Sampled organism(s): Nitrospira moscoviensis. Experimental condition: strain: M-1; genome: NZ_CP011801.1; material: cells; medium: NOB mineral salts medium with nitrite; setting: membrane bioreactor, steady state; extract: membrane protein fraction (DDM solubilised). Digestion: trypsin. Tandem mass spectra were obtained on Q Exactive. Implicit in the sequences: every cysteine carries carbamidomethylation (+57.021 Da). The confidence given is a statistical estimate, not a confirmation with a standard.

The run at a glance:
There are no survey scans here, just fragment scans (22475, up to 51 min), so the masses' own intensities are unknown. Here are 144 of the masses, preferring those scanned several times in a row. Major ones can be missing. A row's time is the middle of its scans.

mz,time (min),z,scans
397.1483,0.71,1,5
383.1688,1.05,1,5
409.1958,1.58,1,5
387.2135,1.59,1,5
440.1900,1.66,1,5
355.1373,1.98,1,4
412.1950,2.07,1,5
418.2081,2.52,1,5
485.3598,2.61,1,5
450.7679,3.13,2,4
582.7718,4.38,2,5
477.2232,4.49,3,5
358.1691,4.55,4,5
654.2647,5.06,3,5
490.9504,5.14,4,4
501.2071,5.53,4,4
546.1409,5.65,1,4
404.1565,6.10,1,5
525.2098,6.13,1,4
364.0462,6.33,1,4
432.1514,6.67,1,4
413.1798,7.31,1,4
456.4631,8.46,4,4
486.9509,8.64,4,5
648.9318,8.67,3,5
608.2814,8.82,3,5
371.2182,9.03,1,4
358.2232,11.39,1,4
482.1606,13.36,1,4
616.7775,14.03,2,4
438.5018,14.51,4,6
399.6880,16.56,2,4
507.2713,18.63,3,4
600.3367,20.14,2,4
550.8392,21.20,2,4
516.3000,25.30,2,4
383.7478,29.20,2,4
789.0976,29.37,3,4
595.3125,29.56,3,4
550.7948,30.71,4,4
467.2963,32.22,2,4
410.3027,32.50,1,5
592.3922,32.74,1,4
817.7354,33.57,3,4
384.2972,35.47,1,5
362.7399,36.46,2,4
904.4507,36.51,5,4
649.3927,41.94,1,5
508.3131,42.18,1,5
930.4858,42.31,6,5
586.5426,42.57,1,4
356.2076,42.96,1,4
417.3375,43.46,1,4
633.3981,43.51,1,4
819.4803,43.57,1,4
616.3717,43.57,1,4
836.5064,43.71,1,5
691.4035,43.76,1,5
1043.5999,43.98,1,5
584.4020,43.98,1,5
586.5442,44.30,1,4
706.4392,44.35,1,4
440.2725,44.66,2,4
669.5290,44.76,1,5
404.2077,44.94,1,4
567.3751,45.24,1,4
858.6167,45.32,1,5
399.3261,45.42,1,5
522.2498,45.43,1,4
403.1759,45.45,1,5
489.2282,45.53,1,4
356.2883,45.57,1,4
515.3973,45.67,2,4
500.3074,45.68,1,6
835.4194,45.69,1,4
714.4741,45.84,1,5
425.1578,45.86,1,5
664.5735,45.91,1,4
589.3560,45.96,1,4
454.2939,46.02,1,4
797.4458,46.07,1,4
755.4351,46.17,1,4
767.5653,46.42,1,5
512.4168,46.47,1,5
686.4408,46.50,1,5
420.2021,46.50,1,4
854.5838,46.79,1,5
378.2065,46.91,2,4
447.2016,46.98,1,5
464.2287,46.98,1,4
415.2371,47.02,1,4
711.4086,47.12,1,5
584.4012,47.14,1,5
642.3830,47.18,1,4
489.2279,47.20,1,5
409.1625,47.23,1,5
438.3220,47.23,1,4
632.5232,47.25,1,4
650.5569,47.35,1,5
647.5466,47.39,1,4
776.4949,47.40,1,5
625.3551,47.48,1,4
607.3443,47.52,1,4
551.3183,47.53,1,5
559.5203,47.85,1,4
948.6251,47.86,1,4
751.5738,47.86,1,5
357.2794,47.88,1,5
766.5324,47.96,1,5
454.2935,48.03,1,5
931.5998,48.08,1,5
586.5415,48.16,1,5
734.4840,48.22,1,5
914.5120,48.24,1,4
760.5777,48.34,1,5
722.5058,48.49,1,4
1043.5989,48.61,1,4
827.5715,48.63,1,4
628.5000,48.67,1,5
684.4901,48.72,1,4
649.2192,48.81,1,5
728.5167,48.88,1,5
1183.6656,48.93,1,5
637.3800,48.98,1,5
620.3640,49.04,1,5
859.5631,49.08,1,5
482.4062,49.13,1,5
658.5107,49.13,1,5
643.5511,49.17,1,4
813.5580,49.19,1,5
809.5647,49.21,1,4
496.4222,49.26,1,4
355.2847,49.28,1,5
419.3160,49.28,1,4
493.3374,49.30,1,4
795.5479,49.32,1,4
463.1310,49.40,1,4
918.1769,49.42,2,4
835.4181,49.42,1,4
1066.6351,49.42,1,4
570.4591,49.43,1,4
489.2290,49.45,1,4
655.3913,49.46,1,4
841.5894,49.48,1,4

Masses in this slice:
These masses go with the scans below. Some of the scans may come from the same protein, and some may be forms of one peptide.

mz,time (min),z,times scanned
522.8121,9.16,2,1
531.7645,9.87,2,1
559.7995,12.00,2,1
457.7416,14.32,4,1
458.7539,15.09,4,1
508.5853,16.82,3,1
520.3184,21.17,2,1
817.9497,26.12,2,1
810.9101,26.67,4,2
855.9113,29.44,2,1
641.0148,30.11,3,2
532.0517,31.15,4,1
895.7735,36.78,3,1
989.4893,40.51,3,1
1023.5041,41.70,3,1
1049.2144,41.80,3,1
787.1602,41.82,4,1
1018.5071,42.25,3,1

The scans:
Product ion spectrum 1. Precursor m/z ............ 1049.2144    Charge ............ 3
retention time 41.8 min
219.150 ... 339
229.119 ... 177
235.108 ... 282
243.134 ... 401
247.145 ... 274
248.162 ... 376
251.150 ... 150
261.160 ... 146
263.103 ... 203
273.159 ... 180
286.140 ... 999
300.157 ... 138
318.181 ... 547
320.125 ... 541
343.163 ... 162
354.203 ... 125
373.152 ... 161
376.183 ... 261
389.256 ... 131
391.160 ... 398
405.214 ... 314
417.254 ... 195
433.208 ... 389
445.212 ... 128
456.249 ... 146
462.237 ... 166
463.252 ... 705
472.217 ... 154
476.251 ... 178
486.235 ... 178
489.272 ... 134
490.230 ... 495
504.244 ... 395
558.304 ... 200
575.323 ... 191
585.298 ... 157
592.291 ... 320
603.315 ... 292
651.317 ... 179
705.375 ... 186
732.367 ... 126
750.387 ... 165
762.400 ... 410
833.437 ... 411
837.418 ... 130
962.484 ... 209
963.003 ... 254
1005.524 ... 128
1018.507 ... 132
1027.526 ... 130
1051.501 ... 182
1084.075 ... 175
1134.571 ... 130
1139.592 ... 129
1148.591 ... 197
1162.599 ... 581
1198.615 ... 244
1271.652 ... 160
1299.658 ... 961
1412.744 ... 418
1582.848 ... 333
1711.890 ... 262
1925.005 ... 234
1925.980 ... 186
Match: VADFGIFVELEGGVEGLIHISEAGLESQTK via the M+1 peak, 99%
Fragment matches: 286.140 b3+, 1299.658 y12+, 463.252 y4+, 1162.599 y11+, 318.181 int FGI, 320.125 int DFG, 490.230 b5+, 1412.744 y13+, 833.437 y8+, 762.400 y7+, 243.134 int EL, 391.160 int ADFG, 433.208 b4+, 248.162 y2+, 219.150 int FV-CO, 1582.848 y15+, 592.291 y5+, 405.214 a4+, 603.315 b6+, 235.108 int DF-CO, 247.145 int FV, 1711.890 y16+, 963.003 y19++, 1925.005 y19+, 962.484 y9+, 263.103 int DF, 1148.591 y22++, 417.254 int GIFV, 575.323 a6+, 705.375 y6+, 229.119 int VE, 1084.075 y21++, 462.237 a5+, 750.387 b7+, 343.163 int EGGV, 1271.652 y24++, 585.298 b6-H2O+, 472.217 b5-H2O+, 251.150 int IH, 261.160 int IF, 300.157 int LEG, 489.272 int IFVE, 1027.526 y20++, 1139.592 y22-H2O++, 732.367 b7-H2O+

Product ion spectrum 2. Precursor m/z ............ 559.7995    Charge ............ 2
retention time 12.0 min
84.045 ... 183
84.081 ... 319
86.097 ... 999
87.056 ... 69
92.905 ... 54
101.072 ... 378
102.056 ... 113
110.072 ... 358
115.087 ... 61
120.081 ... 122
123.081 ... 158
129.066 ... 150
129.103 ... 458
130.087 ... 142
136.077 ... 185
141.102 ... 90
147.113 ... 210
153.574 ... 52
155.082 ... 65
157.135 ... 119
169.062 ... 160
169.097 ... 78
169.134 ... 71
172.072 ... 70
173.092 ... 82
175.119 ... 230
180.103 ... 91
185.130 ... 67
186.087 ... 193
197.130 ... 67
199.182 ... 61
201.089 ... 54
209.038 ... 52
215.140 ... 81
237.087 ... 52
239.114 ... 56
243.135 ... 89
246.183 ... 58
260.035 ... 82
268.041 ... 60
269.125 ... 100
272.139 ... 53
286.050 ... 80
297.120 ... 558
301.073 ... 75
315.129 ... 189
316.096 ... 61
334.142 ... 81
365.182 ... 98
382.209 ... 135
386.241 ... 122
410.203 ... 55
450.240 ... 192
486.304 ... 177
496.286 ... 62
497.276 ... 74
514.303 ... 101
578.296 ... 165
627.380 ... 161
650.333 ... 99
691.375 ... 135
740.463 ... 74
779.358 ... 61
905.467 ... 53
Match: EGQLIQGM[Oxidation]VK, 99%
Fragment matches: 86.097 L/I immonium, 297.120 b3-H2O+, 129.103 y1-H2O+, 101.072 Q immonium, 84.081 K-NH3 immonium, 147.113 y1+, 450.240 y4+, 315.129 b3+, 84.045 E-H2O immonium, 578.296 y5+, 627.380 y6-CH4SO+, 169.062 b2-H2O+, 130.087 y1-NH3+, 691.375 y6+, 386.241 y4-CH4SO+, 102.056 a1+, 740.463 y7-CH4SO+, 246.183 y2+, 410.203 b4-H2O+

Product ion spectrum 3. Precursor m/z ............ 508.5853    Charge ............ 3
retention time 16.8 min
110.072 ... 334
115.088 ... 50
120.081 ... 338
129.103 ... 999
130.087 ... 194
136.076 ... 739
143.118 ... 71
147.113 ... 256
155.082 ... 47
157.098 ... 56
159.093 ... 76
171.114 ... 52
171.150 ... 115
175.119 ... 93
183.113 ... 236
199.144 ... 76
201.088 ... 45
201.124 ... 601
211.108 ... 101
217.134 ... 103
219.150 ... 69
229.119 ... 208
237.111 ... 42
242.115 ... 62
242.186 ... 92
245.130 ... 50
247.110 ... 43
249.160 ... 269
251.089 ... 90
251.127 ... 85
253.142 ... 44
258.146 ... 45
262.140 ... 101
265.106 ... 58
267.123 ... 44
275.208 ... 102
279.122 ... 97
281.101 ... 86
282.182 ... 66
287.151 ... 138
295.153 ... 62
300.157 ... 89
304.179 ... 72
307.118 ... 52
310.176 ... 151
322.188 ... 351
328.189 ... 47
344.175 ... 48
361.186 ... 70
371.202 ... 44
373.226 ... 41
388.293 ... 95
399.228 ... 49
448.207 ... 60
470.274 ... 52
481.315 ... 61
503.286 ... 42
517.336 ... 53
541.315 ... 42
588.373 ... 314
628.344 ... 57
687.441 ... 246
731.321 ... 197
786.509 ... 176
Match: YLSGPFKPADGEDK, 90%
Fragment matches: 129.103 y1-H2O+, 136.076 Y immonium, 120.081 F immonium, 249.160 a2+, 147.113 y1+, 731.321 y7+, 130.087 y1-NH3+, 262.140 y2+, 242.115 int SGP, 448.207 y4+, 470.274 int PFKP, 258.146 int LSG, 541.315 int PFKPA, 373.226 int PFK

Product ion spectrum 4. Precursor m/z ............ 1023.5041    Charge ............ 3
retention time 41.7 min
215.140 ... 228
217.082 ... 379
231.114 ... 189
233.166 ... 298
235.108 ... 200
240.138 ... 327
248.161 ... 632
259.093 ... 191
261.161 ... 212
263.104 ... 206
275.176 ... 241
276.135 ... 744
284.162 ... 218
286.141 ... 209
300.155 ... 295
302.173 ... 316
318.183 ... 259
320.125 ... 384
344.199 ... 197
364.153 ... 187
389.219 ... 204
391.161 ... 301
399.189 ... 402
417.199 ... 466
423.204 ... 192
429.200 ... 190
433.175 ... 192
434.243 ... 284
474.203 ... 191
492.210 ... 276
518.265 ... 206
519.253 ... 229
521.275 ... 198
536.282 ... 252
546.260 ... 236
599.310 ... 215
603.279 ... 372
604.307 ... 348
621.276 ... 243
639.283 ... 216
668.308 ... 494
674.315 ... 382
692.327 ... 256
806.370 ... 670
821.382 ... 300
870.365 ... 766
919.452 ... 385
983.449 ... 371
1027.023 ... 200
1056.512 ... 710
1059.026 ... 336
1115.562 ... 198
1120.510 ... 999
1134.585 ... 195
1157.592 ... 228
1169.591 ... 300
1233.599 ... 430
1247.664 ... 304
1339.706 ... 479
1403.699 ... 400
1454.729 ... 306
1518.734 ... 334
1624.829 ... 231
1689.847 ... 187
Match: SLTDFGAFIGLEEGIDGLIHISDM[Oxidation]SWTK, 99%
Fragment matches: 1120.510 y9+, 870.365 y7+, 276.135 int FGA, 1056.512 y9-CH4SO+, 806.370 y7-CH4SO+, 248.161 y2+, 668.308 y5+, 1339.706 y12-CH4SO+, 417.199 b4+, 1233.599 y10+, 399.189 b4-H2O+, 1403.699 y12+, 919.452 y8-CH4SO+, 320.125 int DFG, 674.315 b7-H2O+, 217.082 int TD, 603.279 b6-H2O+, 983.449 y8+, 604.307 y5-CH4SO+, 1059.026 y19++, 1518.734 y13+, 302.173 b3+, 1454.729 y13-CH4SO+, 391.161 int DFGA, 1169.591 y10-CH4SO+, 821.382 b8-H2O+, 233.166 int FI-CO, 300.155 int GLE, 434.243 y3+, 318.183 int FIG, 692.327 b7+, 546.260 b5-H2O+, 1624.829 y15-CH4SO+, 215.140 int LT, 284.162 b3-H2O+, 261.161 int FI, 286.141 int GID, 263.104 int DF, 389.219 int GAFI, 235.108 int DF-CO, 1027.023 y19-CH4SO++, 521.275 y4+, 1115.562 y20++, 1134.585 b22-H2O++, 423.204 int FGAF, 259.093 int EE, 429.200 int GLEE, 364.153 int TDF

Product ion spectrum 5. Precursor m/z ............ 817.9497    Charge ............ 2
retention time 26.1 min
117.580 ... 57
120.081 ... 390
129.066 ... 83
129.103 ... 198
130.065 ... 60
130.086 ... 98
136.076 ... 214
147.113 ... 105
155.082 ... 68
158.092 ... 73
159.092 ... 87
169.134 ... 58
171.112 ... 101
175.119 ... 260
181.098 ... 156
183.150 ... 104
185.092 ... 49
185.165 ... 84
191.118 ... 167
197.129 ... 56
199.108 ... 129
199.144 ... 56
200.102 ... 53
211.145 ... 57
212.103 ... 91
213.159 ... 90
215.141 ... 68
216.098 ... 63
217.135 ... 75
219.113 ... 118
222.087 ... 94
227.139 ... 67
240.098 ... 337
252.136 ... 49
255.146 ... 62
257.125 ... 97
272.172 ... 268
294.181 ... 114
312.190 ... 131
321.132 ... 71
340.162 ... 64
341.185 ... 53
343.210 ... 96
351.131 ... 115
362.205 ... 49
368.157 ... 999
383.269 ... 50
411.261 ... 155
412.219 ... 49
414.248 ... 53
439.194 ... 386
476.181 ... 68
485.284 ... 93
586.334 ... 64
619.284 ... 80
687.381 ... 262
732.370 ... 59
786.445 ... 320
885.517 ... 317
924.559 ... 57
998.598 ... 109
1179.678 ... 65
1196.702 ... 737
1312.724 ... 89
Match: [Gln->pyro-Glu]-QQQAPTLVVTTAAAPR, 99%
Fragment matches: 368.157 b3+, 1196.702 y12+, 439.194 b4+, 240.098 b2+, 786.445 y8+, 885.517 y9+, 272.172 y2+, 687.381 y7+, 175.119 y1+, 181.098 int PT-H2O, 411.261 int PTLV, 312.190 int PTL, 199.108 int PT, 351.131 b3-NH3+, 294.181 int PTL-H2O, 998.598 y10+, 171.112 int PT-CO, 257.125 int QQ, 343.210 y3+, 222.087 b2-H2O+, 485.284 y5+, 212.103 a2+, 213.159 int LV, 185.165 int LV-CO, 619.284 b6-H2O+, 158.092 y1-NH3+, 215.141 int TL, 1179.678 y12-NH3+, 586.334 y6+, 340.162 a3+, 255.146 y2-NH3+, 732.370 b7-H2O+, 199.144 int VV, 197.129 int TL-H2O, 200.102 int QA, 414.248 y4+

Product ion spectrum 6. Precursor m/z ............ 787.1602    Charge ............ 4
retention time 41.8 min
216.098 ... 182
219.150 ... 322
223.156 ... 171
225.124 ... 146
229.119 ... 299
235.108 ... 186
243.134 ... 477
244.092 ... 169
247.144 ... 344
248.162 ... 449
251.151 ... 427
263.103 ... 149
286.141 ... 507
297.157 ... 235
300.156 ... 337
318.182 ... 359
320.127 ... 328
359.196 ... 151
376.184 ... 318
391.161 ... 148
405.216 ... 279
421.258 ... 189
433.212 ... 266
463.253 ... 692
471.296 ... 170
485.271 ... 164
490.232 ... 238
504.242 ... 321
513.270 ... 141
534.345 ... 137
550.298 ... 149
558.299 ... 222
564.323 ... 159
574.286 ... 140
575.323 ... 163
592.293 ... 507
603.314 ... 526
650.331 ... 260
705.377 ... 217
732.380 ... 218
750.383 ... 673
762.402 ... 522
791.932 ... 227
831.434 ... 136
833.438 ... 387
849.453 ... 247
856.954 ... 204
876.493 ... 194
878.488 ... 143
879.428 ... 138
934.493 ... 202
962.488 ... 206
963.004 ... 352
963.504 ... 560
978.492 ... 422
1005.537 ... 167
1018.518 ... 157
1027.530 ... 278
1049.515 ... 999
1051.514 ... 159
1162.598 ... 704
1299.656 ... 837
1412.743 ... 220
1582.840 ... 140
Match: VADFGIFVELEGGVEGLIHISEAGLESQTK via the M+1 peak, 99%
Fragment matches: 1049.515 y10+, 1299.656 y12+, 1162.598 y11+, 463.253 y4+, 750.383 b7+, 963.504 y19++ isotope, 603.314 b6+, 762.402 y7+, 286.141 b3+, 592.293 y5+, 243.134 int EL, 248.162 y2+, 251.151 int IH, 978.492 b9+, 833.438 y8+, 318.182 int FGI, 963.004 y19++, 247.144 int FV, 300.156 int LEG, 320.127 int DFG, 219.150 int FV-CO, 229.119 int VE, 405.216 a4+, 1027.530 y20++, 433.212 b4+, 650.331 y12++, 849.453 b8+, 490.232 b5+, 791.932 y15++, 1412.743 y13+, 732.380 b7-H2O+, 705.377 y6+, 962.488 y9+, 934.493 y18++, 421.258 int GLIH, 235.108 int DF-CO, 216.098 int SQ, 223.156 int IH-CO, 244.092 int EGG, 575.323 a6+, 1018.518 y20-H2O++, 359.196 y3-NH3+, 263.103 int DF, 391.161 int ADFG, 225.124 int EL-H2O, 574.286 y5-H2O+, 1582.840 y15+, 831.434 b8-H2O+

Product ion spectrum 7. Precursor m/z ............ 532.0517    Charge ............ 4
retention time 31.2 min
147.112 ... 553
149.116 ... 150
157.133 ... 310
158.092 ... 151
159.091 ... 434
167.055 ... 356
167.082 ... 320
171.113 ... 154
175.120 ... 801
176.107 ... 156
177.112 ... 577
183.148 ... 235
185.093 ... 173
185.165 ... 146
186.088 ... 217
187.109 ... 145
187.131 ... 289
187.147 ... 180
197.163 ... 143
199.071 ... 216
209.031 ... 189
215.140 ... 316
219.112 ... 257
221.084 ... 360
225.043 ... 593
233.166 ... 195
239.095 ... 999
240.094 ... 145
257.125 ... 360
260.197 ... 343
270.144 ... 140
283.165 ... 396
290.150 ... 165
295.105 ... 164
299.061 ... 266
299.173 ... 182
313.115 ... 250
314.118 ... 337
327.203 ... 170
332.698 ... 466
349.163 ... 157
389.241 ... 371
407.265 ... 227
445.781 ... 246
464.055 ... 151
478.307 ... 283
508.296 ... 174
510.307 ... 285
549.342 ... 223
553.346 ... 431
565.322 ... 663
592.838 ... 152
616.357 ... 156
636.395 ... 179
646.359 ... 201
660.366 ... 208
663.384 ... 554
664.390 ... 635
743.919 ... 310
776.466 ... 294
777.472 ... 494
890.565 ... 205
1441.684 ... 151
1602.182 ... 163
Match: RGITHVLLEGGSELNAAFLK, 99%
Fragment matches: 565.322 b5+, 664.390 b6+, 663.384 y6+, 147.112 y1+, 777.472 b7+, 332.698 b6++, 283.165 b5++, 389.241 b7++, 257.125 int NAA, 260.197 y2+, 776.466 y7+, 510.307 b9++, 478.307 y4+, 445.781 b8++, 407.265 y3+, 549.342 y5+, 660.366 b19+++, 890.565 b8+, 646.359 y6-NH3+, 299.173 int LNA, 636.395 a6+, 290.150 int AAF

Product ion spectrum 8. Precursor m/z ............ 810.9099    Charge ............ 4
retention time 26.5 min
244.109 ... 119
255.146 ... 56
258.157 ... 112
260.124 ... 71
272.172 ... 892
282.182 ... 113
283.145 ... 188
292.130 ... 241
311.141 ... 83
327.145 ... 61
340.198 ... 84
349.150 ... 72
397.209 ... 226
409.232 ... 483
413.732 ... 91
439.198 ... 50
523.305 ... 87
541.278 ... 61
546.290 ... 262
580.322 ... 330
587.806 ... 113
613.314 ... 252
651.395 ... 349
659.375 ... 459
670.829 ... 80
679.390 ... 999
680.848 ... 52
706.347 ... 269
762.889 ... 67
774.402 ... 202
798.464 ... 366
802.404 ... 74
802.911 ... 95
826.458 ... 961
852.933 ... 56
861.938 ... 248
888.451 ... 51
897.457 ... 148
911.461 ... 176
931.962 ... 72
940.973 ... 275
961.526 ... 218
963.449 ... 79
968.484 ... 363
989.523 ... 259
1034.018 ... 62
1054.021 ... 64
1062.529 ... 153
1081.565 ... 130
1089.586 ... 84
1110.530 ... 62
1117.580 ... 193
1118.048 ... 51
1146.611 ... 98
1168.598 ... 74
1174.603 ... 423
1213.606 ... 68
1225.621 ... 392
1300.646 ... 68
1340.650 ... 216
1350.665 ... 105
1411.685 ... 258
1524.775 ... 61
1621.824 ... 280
Match: unknown

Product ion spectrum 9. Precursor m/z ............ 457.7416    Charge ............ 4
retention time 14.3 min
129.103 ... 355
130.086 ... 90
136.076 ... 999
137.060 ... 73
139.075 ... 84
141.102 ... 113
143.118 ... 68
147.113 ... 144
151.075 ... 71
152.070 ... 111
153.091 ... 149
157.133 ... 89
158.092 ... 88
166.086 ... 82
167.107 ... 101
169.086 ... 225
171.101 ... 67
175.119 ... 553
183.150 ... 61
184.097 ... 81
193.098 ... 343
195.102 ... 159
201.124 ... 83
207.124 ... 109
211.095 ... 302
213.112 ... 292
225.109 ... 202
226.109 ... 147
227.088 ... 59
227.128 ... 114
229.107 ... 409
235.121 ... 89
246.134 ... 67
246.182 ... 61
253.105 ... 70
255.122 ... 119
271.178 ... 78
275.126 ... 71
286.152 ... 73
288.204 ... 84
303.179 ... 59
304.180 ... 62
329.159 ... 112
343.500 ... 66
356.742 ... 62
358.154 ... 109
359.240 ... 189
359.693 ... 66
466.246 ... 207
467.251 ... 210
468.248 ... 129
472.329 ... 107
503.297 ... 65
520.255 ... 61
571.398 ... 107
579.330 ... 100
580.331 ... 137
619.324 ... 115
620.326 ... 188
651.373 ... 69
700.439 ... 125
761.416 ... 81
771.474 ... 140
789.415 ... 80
Match: GYHHAAGQPHAEVLALR via the M+1 peak, 98%
Fragment matches: 136.076 Y immonium, 175.119 y1+, 193.098 a2+, 359.240 y3+, 771.474 y7+, 700.439 y6+, 358.154 b3+, 571.398 y5+, 472.329 y4+, 158.092 y1-NH3+, 288.204 y2+, 271.178 y2-NH3+, 503.297 y9++

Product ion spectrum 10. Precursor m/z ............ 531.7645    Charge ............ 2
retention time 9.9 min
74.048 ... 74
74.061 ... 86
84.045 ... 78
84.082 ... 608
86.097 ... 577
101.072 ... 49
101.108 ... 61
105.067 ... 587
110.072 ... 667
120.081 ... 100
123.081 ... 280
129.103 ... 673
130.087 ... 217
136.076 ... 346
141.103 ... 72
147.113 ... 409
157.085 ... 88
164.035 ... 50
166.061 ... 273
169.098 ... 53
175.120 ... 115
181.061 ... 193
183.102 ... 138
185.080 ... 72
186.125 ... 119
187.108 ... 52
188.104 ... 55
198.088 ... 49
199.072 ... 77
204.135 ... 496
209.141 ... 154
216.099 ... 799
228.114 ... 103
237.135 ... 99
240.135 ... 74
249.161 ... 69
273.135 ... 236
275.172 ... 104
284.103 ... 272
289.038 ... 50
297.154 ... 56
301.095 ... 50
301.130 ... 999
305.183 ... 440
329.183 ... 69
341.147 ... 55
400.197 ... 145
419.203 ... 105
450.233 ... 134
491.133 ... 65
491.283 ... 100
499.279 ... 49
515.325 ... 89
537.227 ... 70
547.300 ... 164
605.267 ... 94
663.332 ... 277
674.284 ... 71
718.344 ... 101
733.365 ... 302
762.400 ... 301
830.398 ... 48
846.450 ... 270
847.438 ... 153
Match: YHVGDSVTGK, 99%
Fragment matches: 301.130 b2+, 129.103 y1-H2O+, 110.072 H immonium, 84.082 K-NH3 immonium, 204.135 y2+, 305.183 y3+, 147.113 y1+, 136.076 Y immonium, 762.400 y8+, 663.332 y7+, 273.135 a2+, 130.087 y1-NH3+, 400.197 b3+, 450.233 y9++, 186.125 y2-H2O+, 491.283 y5+, 74.061 T immonium, 101.108 K immonium, 187.108 y2-NH3+

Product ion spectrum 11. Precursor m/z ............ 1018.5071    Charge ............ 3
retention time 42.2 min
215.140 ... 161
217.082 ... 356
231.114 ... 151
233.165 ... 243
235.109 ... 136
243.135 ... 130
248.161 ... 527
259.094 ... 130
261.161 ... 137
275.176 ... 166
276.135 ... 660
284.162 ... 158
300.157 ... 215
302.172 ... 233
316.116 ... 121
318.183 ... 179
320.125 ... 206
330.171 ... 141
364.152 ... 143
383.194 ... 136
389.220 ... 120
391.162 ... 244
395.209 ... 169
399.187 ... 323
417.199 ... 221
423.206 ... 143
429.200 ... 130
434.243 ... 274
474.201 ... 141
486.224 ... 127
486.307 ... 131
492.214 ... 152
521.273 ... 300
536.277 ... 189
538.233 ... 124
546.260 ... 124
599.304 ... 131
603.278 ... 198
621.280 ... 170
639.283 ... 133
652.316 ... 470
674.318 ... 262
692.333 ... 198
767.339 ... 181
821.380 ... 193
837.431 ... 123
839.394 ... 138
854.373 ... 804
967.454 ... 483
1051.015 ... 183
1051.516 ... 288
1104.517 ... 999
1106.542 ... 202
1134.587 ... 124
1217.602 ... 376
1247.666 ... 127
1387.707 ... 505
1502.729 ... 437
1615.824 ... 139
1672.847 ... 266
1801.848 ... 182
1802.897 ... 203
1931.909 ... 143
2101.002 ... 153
Match: SLTDFGAFIGLEEGIDGLIHISDMSWTK via the M+1 peak, 99%
Fragment matches: 1104.517 y9+, 854.373 y7+, 276.135 int FGA, 248.161 y2+, 1387.707 y12+, 967.454 y8+, 652.316 y5+, 1502.729 y13+, 1217.602 y10+, 217.082 int TD, 399.187 b4-H2O+, 521.273 y4+, 1051.516 y19++ isotope, 434.243 y3+, 1672.847 y15+, 674.318 b7-H2O+, 391.162 int DFGA, 233.165 int FI-CO, 302.172 b3+, 417.199 b4+, 300.157 int GLE, 320.125 int DFG, 603.278 b6-H2O+, 692.333 b7+, 821.380 b8-H2O+, 1051.015 y19++, 767.339 y6+, 318.183 int FIG, 621.280 b6+, 215.140 int LT, 284.162 b3-H2O+, 2101.002 y19+, 364.152 int TDF, 423.206 int FGAF, 1615.824 y14+, 839.394 b8+, 261.161 int FI, 243.135 int LE, 429.200 int GLEE, 259.094 int EE, 546.260 b5-H2O+, 1134.587 b22-H2O++, 316.116 int EEG, 389.220 int GAFI

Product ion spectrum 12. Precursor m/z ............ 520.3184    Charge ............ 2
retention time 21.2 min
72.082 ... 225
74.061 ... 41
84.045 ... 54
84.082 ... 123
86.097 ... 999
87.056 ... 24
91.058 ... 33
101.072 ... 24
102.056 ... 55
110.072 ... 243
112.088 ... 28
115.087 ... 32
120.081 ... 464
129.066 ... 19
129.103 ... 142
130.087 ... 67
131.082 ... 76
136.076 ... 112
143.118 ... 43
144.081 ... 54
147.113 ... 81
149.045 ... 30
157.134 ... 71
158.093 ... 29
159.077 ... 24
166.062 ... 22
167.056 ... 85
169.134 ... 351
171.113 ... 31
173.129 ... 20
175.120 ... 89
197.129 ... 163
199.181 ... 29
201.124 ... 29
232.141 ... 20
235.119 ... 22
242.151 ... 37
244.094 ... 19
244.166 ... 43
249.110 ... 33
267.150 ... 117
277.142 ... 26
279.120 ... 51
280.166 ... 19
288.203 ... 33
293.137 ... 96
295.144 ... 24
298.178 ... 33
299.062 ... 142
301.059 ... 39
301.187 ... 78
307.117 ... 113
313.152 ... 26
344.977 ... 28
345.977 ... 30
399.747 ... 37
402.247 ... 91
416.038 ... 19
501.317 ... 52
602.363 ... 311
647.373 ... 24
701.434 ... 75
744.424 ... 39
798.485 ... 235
Match: AGIPVTVGIGR, 99%
Fragment matches: 86.097 L/I immonium, 602.363 y6+, 798.485 y8+, 72.082 V immonium, 402.247 y4+, 175.120 y1+, 701.434 y7+, 501.317 y5+, 74.061 T immonium, 242.151 b3+, 399.747 y8++, 298.178 int PVT, 158.093 y1-NH3+, 112.088 R-NH3 immonium, 101.072 a2+, 232.141 y2+, 280.166 int PVT-H2O, 129.066 b2+

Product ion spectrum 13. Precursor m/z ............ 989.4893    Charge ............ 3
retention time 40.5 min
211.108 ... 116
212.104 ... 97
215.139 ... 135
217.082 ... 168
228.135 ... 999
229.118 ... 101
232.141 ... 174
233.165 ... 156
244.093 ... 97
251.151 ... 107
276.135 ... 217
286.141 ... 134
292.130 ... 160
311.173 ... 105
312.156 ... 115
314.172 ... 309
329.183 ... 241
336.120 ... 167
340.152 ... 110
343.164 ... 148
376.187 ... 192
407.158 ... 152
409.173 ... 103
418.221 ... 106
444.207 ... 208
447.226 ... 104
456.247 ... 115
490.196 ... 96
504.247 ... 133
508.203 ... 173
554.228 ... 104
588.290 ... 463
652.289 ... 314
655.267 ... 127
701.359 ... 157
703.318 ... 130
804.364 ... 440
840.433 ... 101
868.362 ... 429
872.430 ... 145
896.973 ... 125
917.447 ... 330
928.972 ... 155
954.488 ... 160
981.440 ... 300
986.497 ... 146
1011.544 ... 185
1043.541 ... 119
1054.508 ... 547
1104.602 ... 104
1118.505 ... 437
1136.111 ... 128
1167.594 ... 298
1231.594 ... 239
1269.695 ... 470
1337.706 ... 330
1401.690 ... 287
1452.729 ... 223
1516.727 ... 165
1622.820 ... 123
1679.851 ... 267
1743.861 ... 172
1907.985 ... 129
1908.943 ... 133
Match: NITDYGAFIDLGGIDGLLHITDM[Oxidation]SWGR, 99%
Fragment matches: 228.135 b2+, 1054.508 y9-CH4SO+, 588.290 y5-CH4SO+, 804.364 y7-CH4SO+, 1118.505 y9+, 868.362 y7+, 917.447 y8-CH4SO+, 1337.706 y12-CH4SO+, 652.289 y5+, 981.440 y8+, 1167.594 y10-CH4SO+, 1401.690 y12+, 1679.851 y16-CH4SO+, 329.183 b3+, 1231.594 y10+, 1452.729 y13-CH4SO+, 276.135 int GAF, 444.207 b4+, 376.187 int FID, 232.141 y2+, 1743.861 y16+, 336.120 int DYG, 1516.727 y13+, 954.488 y18-CH4SO++, 292.130 int YGA, 701.359 y12++, 928.972 y17++, 407.158 int DYGA, 343.164 int DLGG, 986.497 y18++, 872.430 y16++, 286.141 int DLG, 703.318 y6-CH4SO+, 896.973 y17-CH4SO++, 211.108 b2-NH3+, 312.156 b3-NH3+, 418.221 y3+, 311.173 b3-H2O+, 447.226 int AFID, 840.433 y16-CH4SO++

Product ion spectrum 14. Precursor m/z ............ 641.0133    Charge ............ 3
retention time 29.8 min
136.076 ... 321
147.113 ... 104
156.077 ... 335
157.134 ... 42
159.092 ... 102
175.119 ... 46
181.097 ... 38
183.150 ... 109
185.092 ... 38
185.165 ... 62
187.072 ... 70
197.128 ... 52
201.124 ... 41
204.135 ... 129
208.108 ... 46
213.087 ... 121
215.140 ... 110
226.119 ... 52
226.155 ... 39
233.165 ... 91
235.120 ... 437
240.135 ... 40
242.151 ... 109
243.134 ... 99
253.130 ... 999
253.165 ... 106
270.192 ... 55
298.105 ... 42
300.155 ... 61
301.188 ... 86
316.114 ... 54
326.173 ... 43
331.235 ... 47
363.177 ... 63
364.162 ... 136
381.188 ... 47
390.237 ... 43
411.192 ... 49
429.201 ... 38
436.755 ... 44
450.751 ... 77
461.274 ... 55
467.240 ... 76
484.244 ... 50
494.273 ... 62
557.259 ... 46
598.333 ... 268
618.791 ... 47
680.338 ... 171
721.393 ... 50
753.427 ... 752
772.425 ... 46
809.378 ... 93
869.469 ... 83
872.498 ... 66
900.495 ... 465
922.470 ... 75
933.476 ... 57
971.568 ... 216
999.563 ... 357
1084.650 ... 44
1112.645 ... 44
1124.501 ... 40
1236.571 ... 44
Match: IRPLGTDFVIEGELQPH, 99%
Fragment matches: 253.130 y2+, 753.427 b7+, 900.495 b8+, 235.120 y2-H2O+, 999.563 b9+, 156.077 y1+, 971.568 a9+, 680.338 y6+, 364.162 y3-NH3+, 215.140 int IE-CO, 242.151 int LQ, 253.165 b2-NH3+, 243.134 int IE, 809.378 y7+, 450.751 b8++, 922.470 y8+, 187.072 int EG, 872.498 a8+, 363.177 y3-H2O+, 494.273 y4+, 300.155 int IEG, 270.192 b2+, 316.114 int EGE, 226.119 int QP, 484.244 int PLGTD, 381.188 y3+, 175.119 b3-H2O++, 1084.650 a10+, 1112.645 b10+, 298.105 int EGE-H2O, 429.201 int IEGE

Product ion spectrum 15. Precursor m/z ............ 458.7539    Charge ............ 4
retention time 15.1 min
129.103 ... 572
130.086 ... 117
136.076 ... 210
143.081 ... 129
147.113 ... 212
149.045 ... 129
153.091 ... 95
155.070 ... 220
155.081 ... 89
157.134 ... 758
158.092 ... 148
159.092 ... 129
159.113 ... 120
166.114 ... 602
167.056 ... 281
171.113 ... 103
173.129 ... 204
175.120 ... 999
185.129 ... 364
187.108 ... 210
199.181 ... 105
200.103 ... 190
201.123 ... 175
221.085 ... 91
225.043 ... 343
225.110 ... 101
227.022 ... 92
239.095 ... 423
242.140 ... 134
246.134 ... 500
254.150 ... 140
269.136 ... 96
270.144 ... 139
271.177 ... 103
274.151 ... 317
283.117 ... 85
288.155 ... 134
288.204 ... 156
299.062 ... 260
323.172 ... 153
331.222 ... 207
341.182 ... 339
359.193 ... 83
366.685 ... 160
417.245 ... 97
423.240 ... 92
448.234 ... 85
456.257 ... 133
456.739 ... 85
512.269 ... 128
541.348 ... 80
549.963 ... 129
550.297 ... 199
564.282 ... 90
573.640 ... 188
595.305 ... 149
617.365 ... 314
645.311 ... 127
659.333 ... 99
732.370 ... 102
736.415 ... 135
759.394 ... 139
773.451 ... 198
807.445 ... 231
Match: IALSLREHHLDTDRR, 99%
Fragment matches: 175.120 y1+, 157.134 a2+, 166.114 y2++, 185.129 b2+, 274.151 y4++, 331.222 y2+, 550.297 y13+++ isotope, 573.640 y14+++, 158.092 y1-NH3+, 759.394 y12-NH3++, 549.963 y13+++, 512.269 y12+++, 659.333 y10-NH3++, 456.739 y7++
Likely interfering peptide: AAGVTVELR (2+, m/z 458.27): 143.081 b2+, 200.103 b3+, 288.204 y2+, 417.245 y3+, 617.365 y5+, 773.451 y7+

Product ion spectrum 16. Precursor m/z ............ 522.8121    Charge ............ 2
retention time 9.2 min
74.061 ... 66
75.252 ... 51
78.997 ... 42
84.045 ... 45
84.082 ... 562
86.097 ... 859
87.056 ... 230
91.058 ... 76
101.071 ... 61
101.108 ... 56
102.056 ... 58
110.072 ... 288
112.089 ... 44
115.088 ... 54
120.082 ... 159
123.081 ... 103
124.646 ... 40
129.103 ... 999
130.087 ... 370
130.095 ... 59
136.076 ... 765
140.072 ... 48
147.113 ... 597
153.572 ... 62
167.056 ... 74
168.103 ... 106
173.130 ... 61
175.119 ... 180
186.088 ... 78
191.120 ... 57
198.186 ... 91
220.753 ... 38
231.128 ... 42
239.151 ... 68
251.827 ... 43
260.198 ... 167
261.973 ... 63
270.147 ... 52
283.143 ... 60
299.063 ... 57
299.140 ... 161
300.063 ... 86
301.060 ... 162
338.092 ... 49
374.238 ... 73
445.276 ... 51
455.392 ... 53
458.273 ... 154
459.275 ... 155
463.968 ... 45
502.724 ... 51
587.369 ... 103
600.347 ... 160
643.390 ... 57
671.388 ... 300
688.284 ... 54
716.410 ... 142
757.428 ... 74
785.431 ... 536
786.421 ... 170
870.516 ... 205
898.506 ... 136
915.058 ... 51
Match: RQTTLANLK, 98%
Fragment matches: 129.103 y1-H2O+, 86.097 L/I immonium, 147.113 y1+, 84.082 K-NH3 immonium, 785.431 b7+, 130.087 y1-NH3+, 671.388 b6+, 87.056 N immonium, 870.516 y8-H2O+, 260.198 y2+, 600.347 b5+, 898.506 b8+, 757.428 a7+, 374.238 y3+, 74.061 T immonium, 101.071 Q immonium, 643.390 a6+, 101.108 K immonium, 445.276 y4+, 84.045 Q-NH3 immonium, 112.089 R-NH3 immonium

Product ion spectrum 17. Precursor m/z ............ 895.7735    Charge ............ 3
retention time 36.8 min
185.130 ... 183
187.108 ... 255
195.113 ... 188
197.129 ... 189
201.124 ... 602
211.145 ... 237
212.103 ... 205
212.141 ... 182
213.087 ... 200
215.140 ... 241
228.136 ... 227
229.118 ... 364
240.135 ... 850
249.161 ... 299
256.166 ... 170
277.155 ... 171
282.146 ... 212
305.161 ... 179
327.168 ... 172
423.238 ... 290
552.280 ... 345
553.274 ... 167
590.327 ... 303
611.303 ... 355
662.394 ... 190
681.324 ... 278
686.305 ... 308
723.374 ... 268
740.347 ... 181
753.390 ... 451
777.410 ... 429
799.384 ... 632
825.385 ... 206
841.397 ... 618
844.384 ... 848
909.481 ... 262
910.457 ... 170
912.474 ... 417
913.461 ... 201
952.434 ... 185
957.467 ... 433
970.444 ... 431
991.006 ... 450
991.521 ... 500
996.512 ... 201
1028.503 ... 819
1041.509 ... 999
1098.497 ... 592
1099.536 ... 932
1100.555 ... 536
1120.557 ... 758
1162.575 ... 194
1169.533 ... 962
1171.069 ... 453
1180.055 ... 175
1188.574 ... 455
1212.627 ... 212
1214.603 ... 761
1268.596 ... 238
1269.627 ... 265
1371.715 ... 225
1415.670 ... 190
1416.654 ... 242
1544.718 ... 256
Match: GTVSTGSDAQLDRNALAALYEETFR, 90%
Fragment matches: 1099.536 y9+, 240.135 b3-H2O+, 844.384 y6+, 1028.503 y8+, 1214.603 y22++, 1120.557 y20++, 1171.069 y21++, 991.006 y17++, 957.467 y7+, 777.410 y13++, 912.474 b19-H2O++, 552.280 y4+, 423.238 y3+, 681.324 y5+, 1212.627 y10+, 1162.575 y21-NH3++, 305.161 y2-NH3+, 327.168 b4-H2O+, 256.166 int ALA

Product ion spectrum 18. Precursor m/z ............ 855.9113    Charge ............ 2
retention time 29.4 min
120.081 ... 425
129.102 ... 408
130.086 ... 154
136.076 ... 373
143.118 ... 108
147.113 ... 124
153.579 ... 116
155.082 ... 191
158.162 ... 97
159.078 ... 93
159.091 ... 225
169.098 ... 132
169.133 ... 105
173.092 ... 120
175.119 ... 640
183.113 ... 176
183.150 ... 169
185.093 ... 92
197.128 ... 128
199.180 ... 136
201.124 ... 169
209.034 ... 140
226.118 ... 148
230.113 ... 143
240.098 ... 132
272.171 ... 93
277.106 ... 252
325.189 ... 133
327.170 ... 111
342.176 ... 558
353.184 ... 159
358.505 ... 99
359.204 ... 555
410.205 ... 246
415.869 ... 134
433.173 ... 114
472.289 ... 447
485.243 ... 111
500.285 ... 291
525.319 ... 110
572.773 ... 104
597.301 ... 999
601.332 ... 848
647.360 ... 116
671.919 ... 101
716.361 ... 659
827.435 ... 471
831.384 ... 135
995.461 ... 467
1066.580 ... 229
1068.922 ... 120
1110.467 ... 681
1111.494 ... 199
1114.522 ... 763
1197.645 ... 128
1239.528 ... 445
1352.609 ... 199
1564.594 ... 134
Match: [Gln->pyro-Glu]-QLTRDPWDDEIPSR, 99%
Fragment matches: 597.301 b5+, 601.332 y5+, 1114.522 y9+, 716.361 y6+, 175.119 y1+, 342.176 y3-NH3+, 359.204 y3+, 995.461 b8+, 472.289 y4+, 1239.528 b10+, 159.091 W immonium, 1352.609 b11+, 831.384 y7+, 197.128 a2+, 185.093 int PS

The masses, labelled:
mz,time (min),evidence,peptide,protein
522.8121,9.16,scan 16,RQTTLANLK,rpsA
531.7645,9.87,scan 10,YHVGDSVTGK,rpsA
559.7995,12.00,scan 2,EGQLIQGM[Oxidation]VK,rpsA
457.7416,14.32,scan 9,GYHHAAGQPHAEVLALR via the M+1 peak,ribD
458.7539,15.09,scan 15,IALSLREHHLDTDRR,rpsA
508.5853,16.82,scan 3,YLSGPFKPADGEDK,DUF5666 domain-containing protein (A0A0K2GJD1)
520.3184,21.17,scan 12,AGIPVTVGIGR,ribD
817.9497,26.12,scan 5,[Gln->pyro-Glu]-QQQAPTLVVTTAAAPR,ribD
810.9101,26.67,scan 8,no label,-
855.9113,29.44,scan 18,[Gln->pyro-Glu]-QLTRDPWDDEIPSR,rpsA
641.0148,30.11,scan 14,IRPLGTDFVIEGELQPH,ribD
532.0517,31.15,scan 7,RGITHVLLEGGSELNAAFLK,ribD
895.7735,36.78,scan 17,GTVSTGSDAQLDRNALAALYEETFR,rpsA
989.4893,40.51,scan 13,NITDYGAFIDLGGIDGLLHITDM[Oxidation]SWGR,rpsA
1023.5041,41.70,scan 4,SLTDFGAFIGLEEGIDGLIHISDM[Oxidation]SWTK,rpsA
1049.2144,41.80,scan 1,VADFGIFVELEGGVEGLIHISEAGLESQTK via the M+1 peak,rpsA
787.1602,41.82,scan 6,VADFGIFVELEGGVEGLIHISEAGLESQTK via the M+1 peak,rpsA
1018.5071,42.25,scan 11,SLTDFGAFIGLEEGIDGLIHISDMSWTK via the M+1 peak,rpsA

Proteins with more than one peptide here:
- Scans 1, 2, 4, 6, 10, 11, 13, 15, 16, 17 and 18: 9 peptides of Small ribosomal subunit protein bS1 (rpsA, A0A0K2G782). These scans cover residues 2-26, 190-235, 381-408, 443-466, 470-499 and 524-538 of its 569 residues.
- Scans 5, 7, 9, 12 and 14: 5 peptides of Riboflavin biosynthesis protein RibD (ribD, A0A0K2GFG4). These scans cover residues 16-32, 94-104, 217-232, 267-286 and 330-346 of its 346 residues.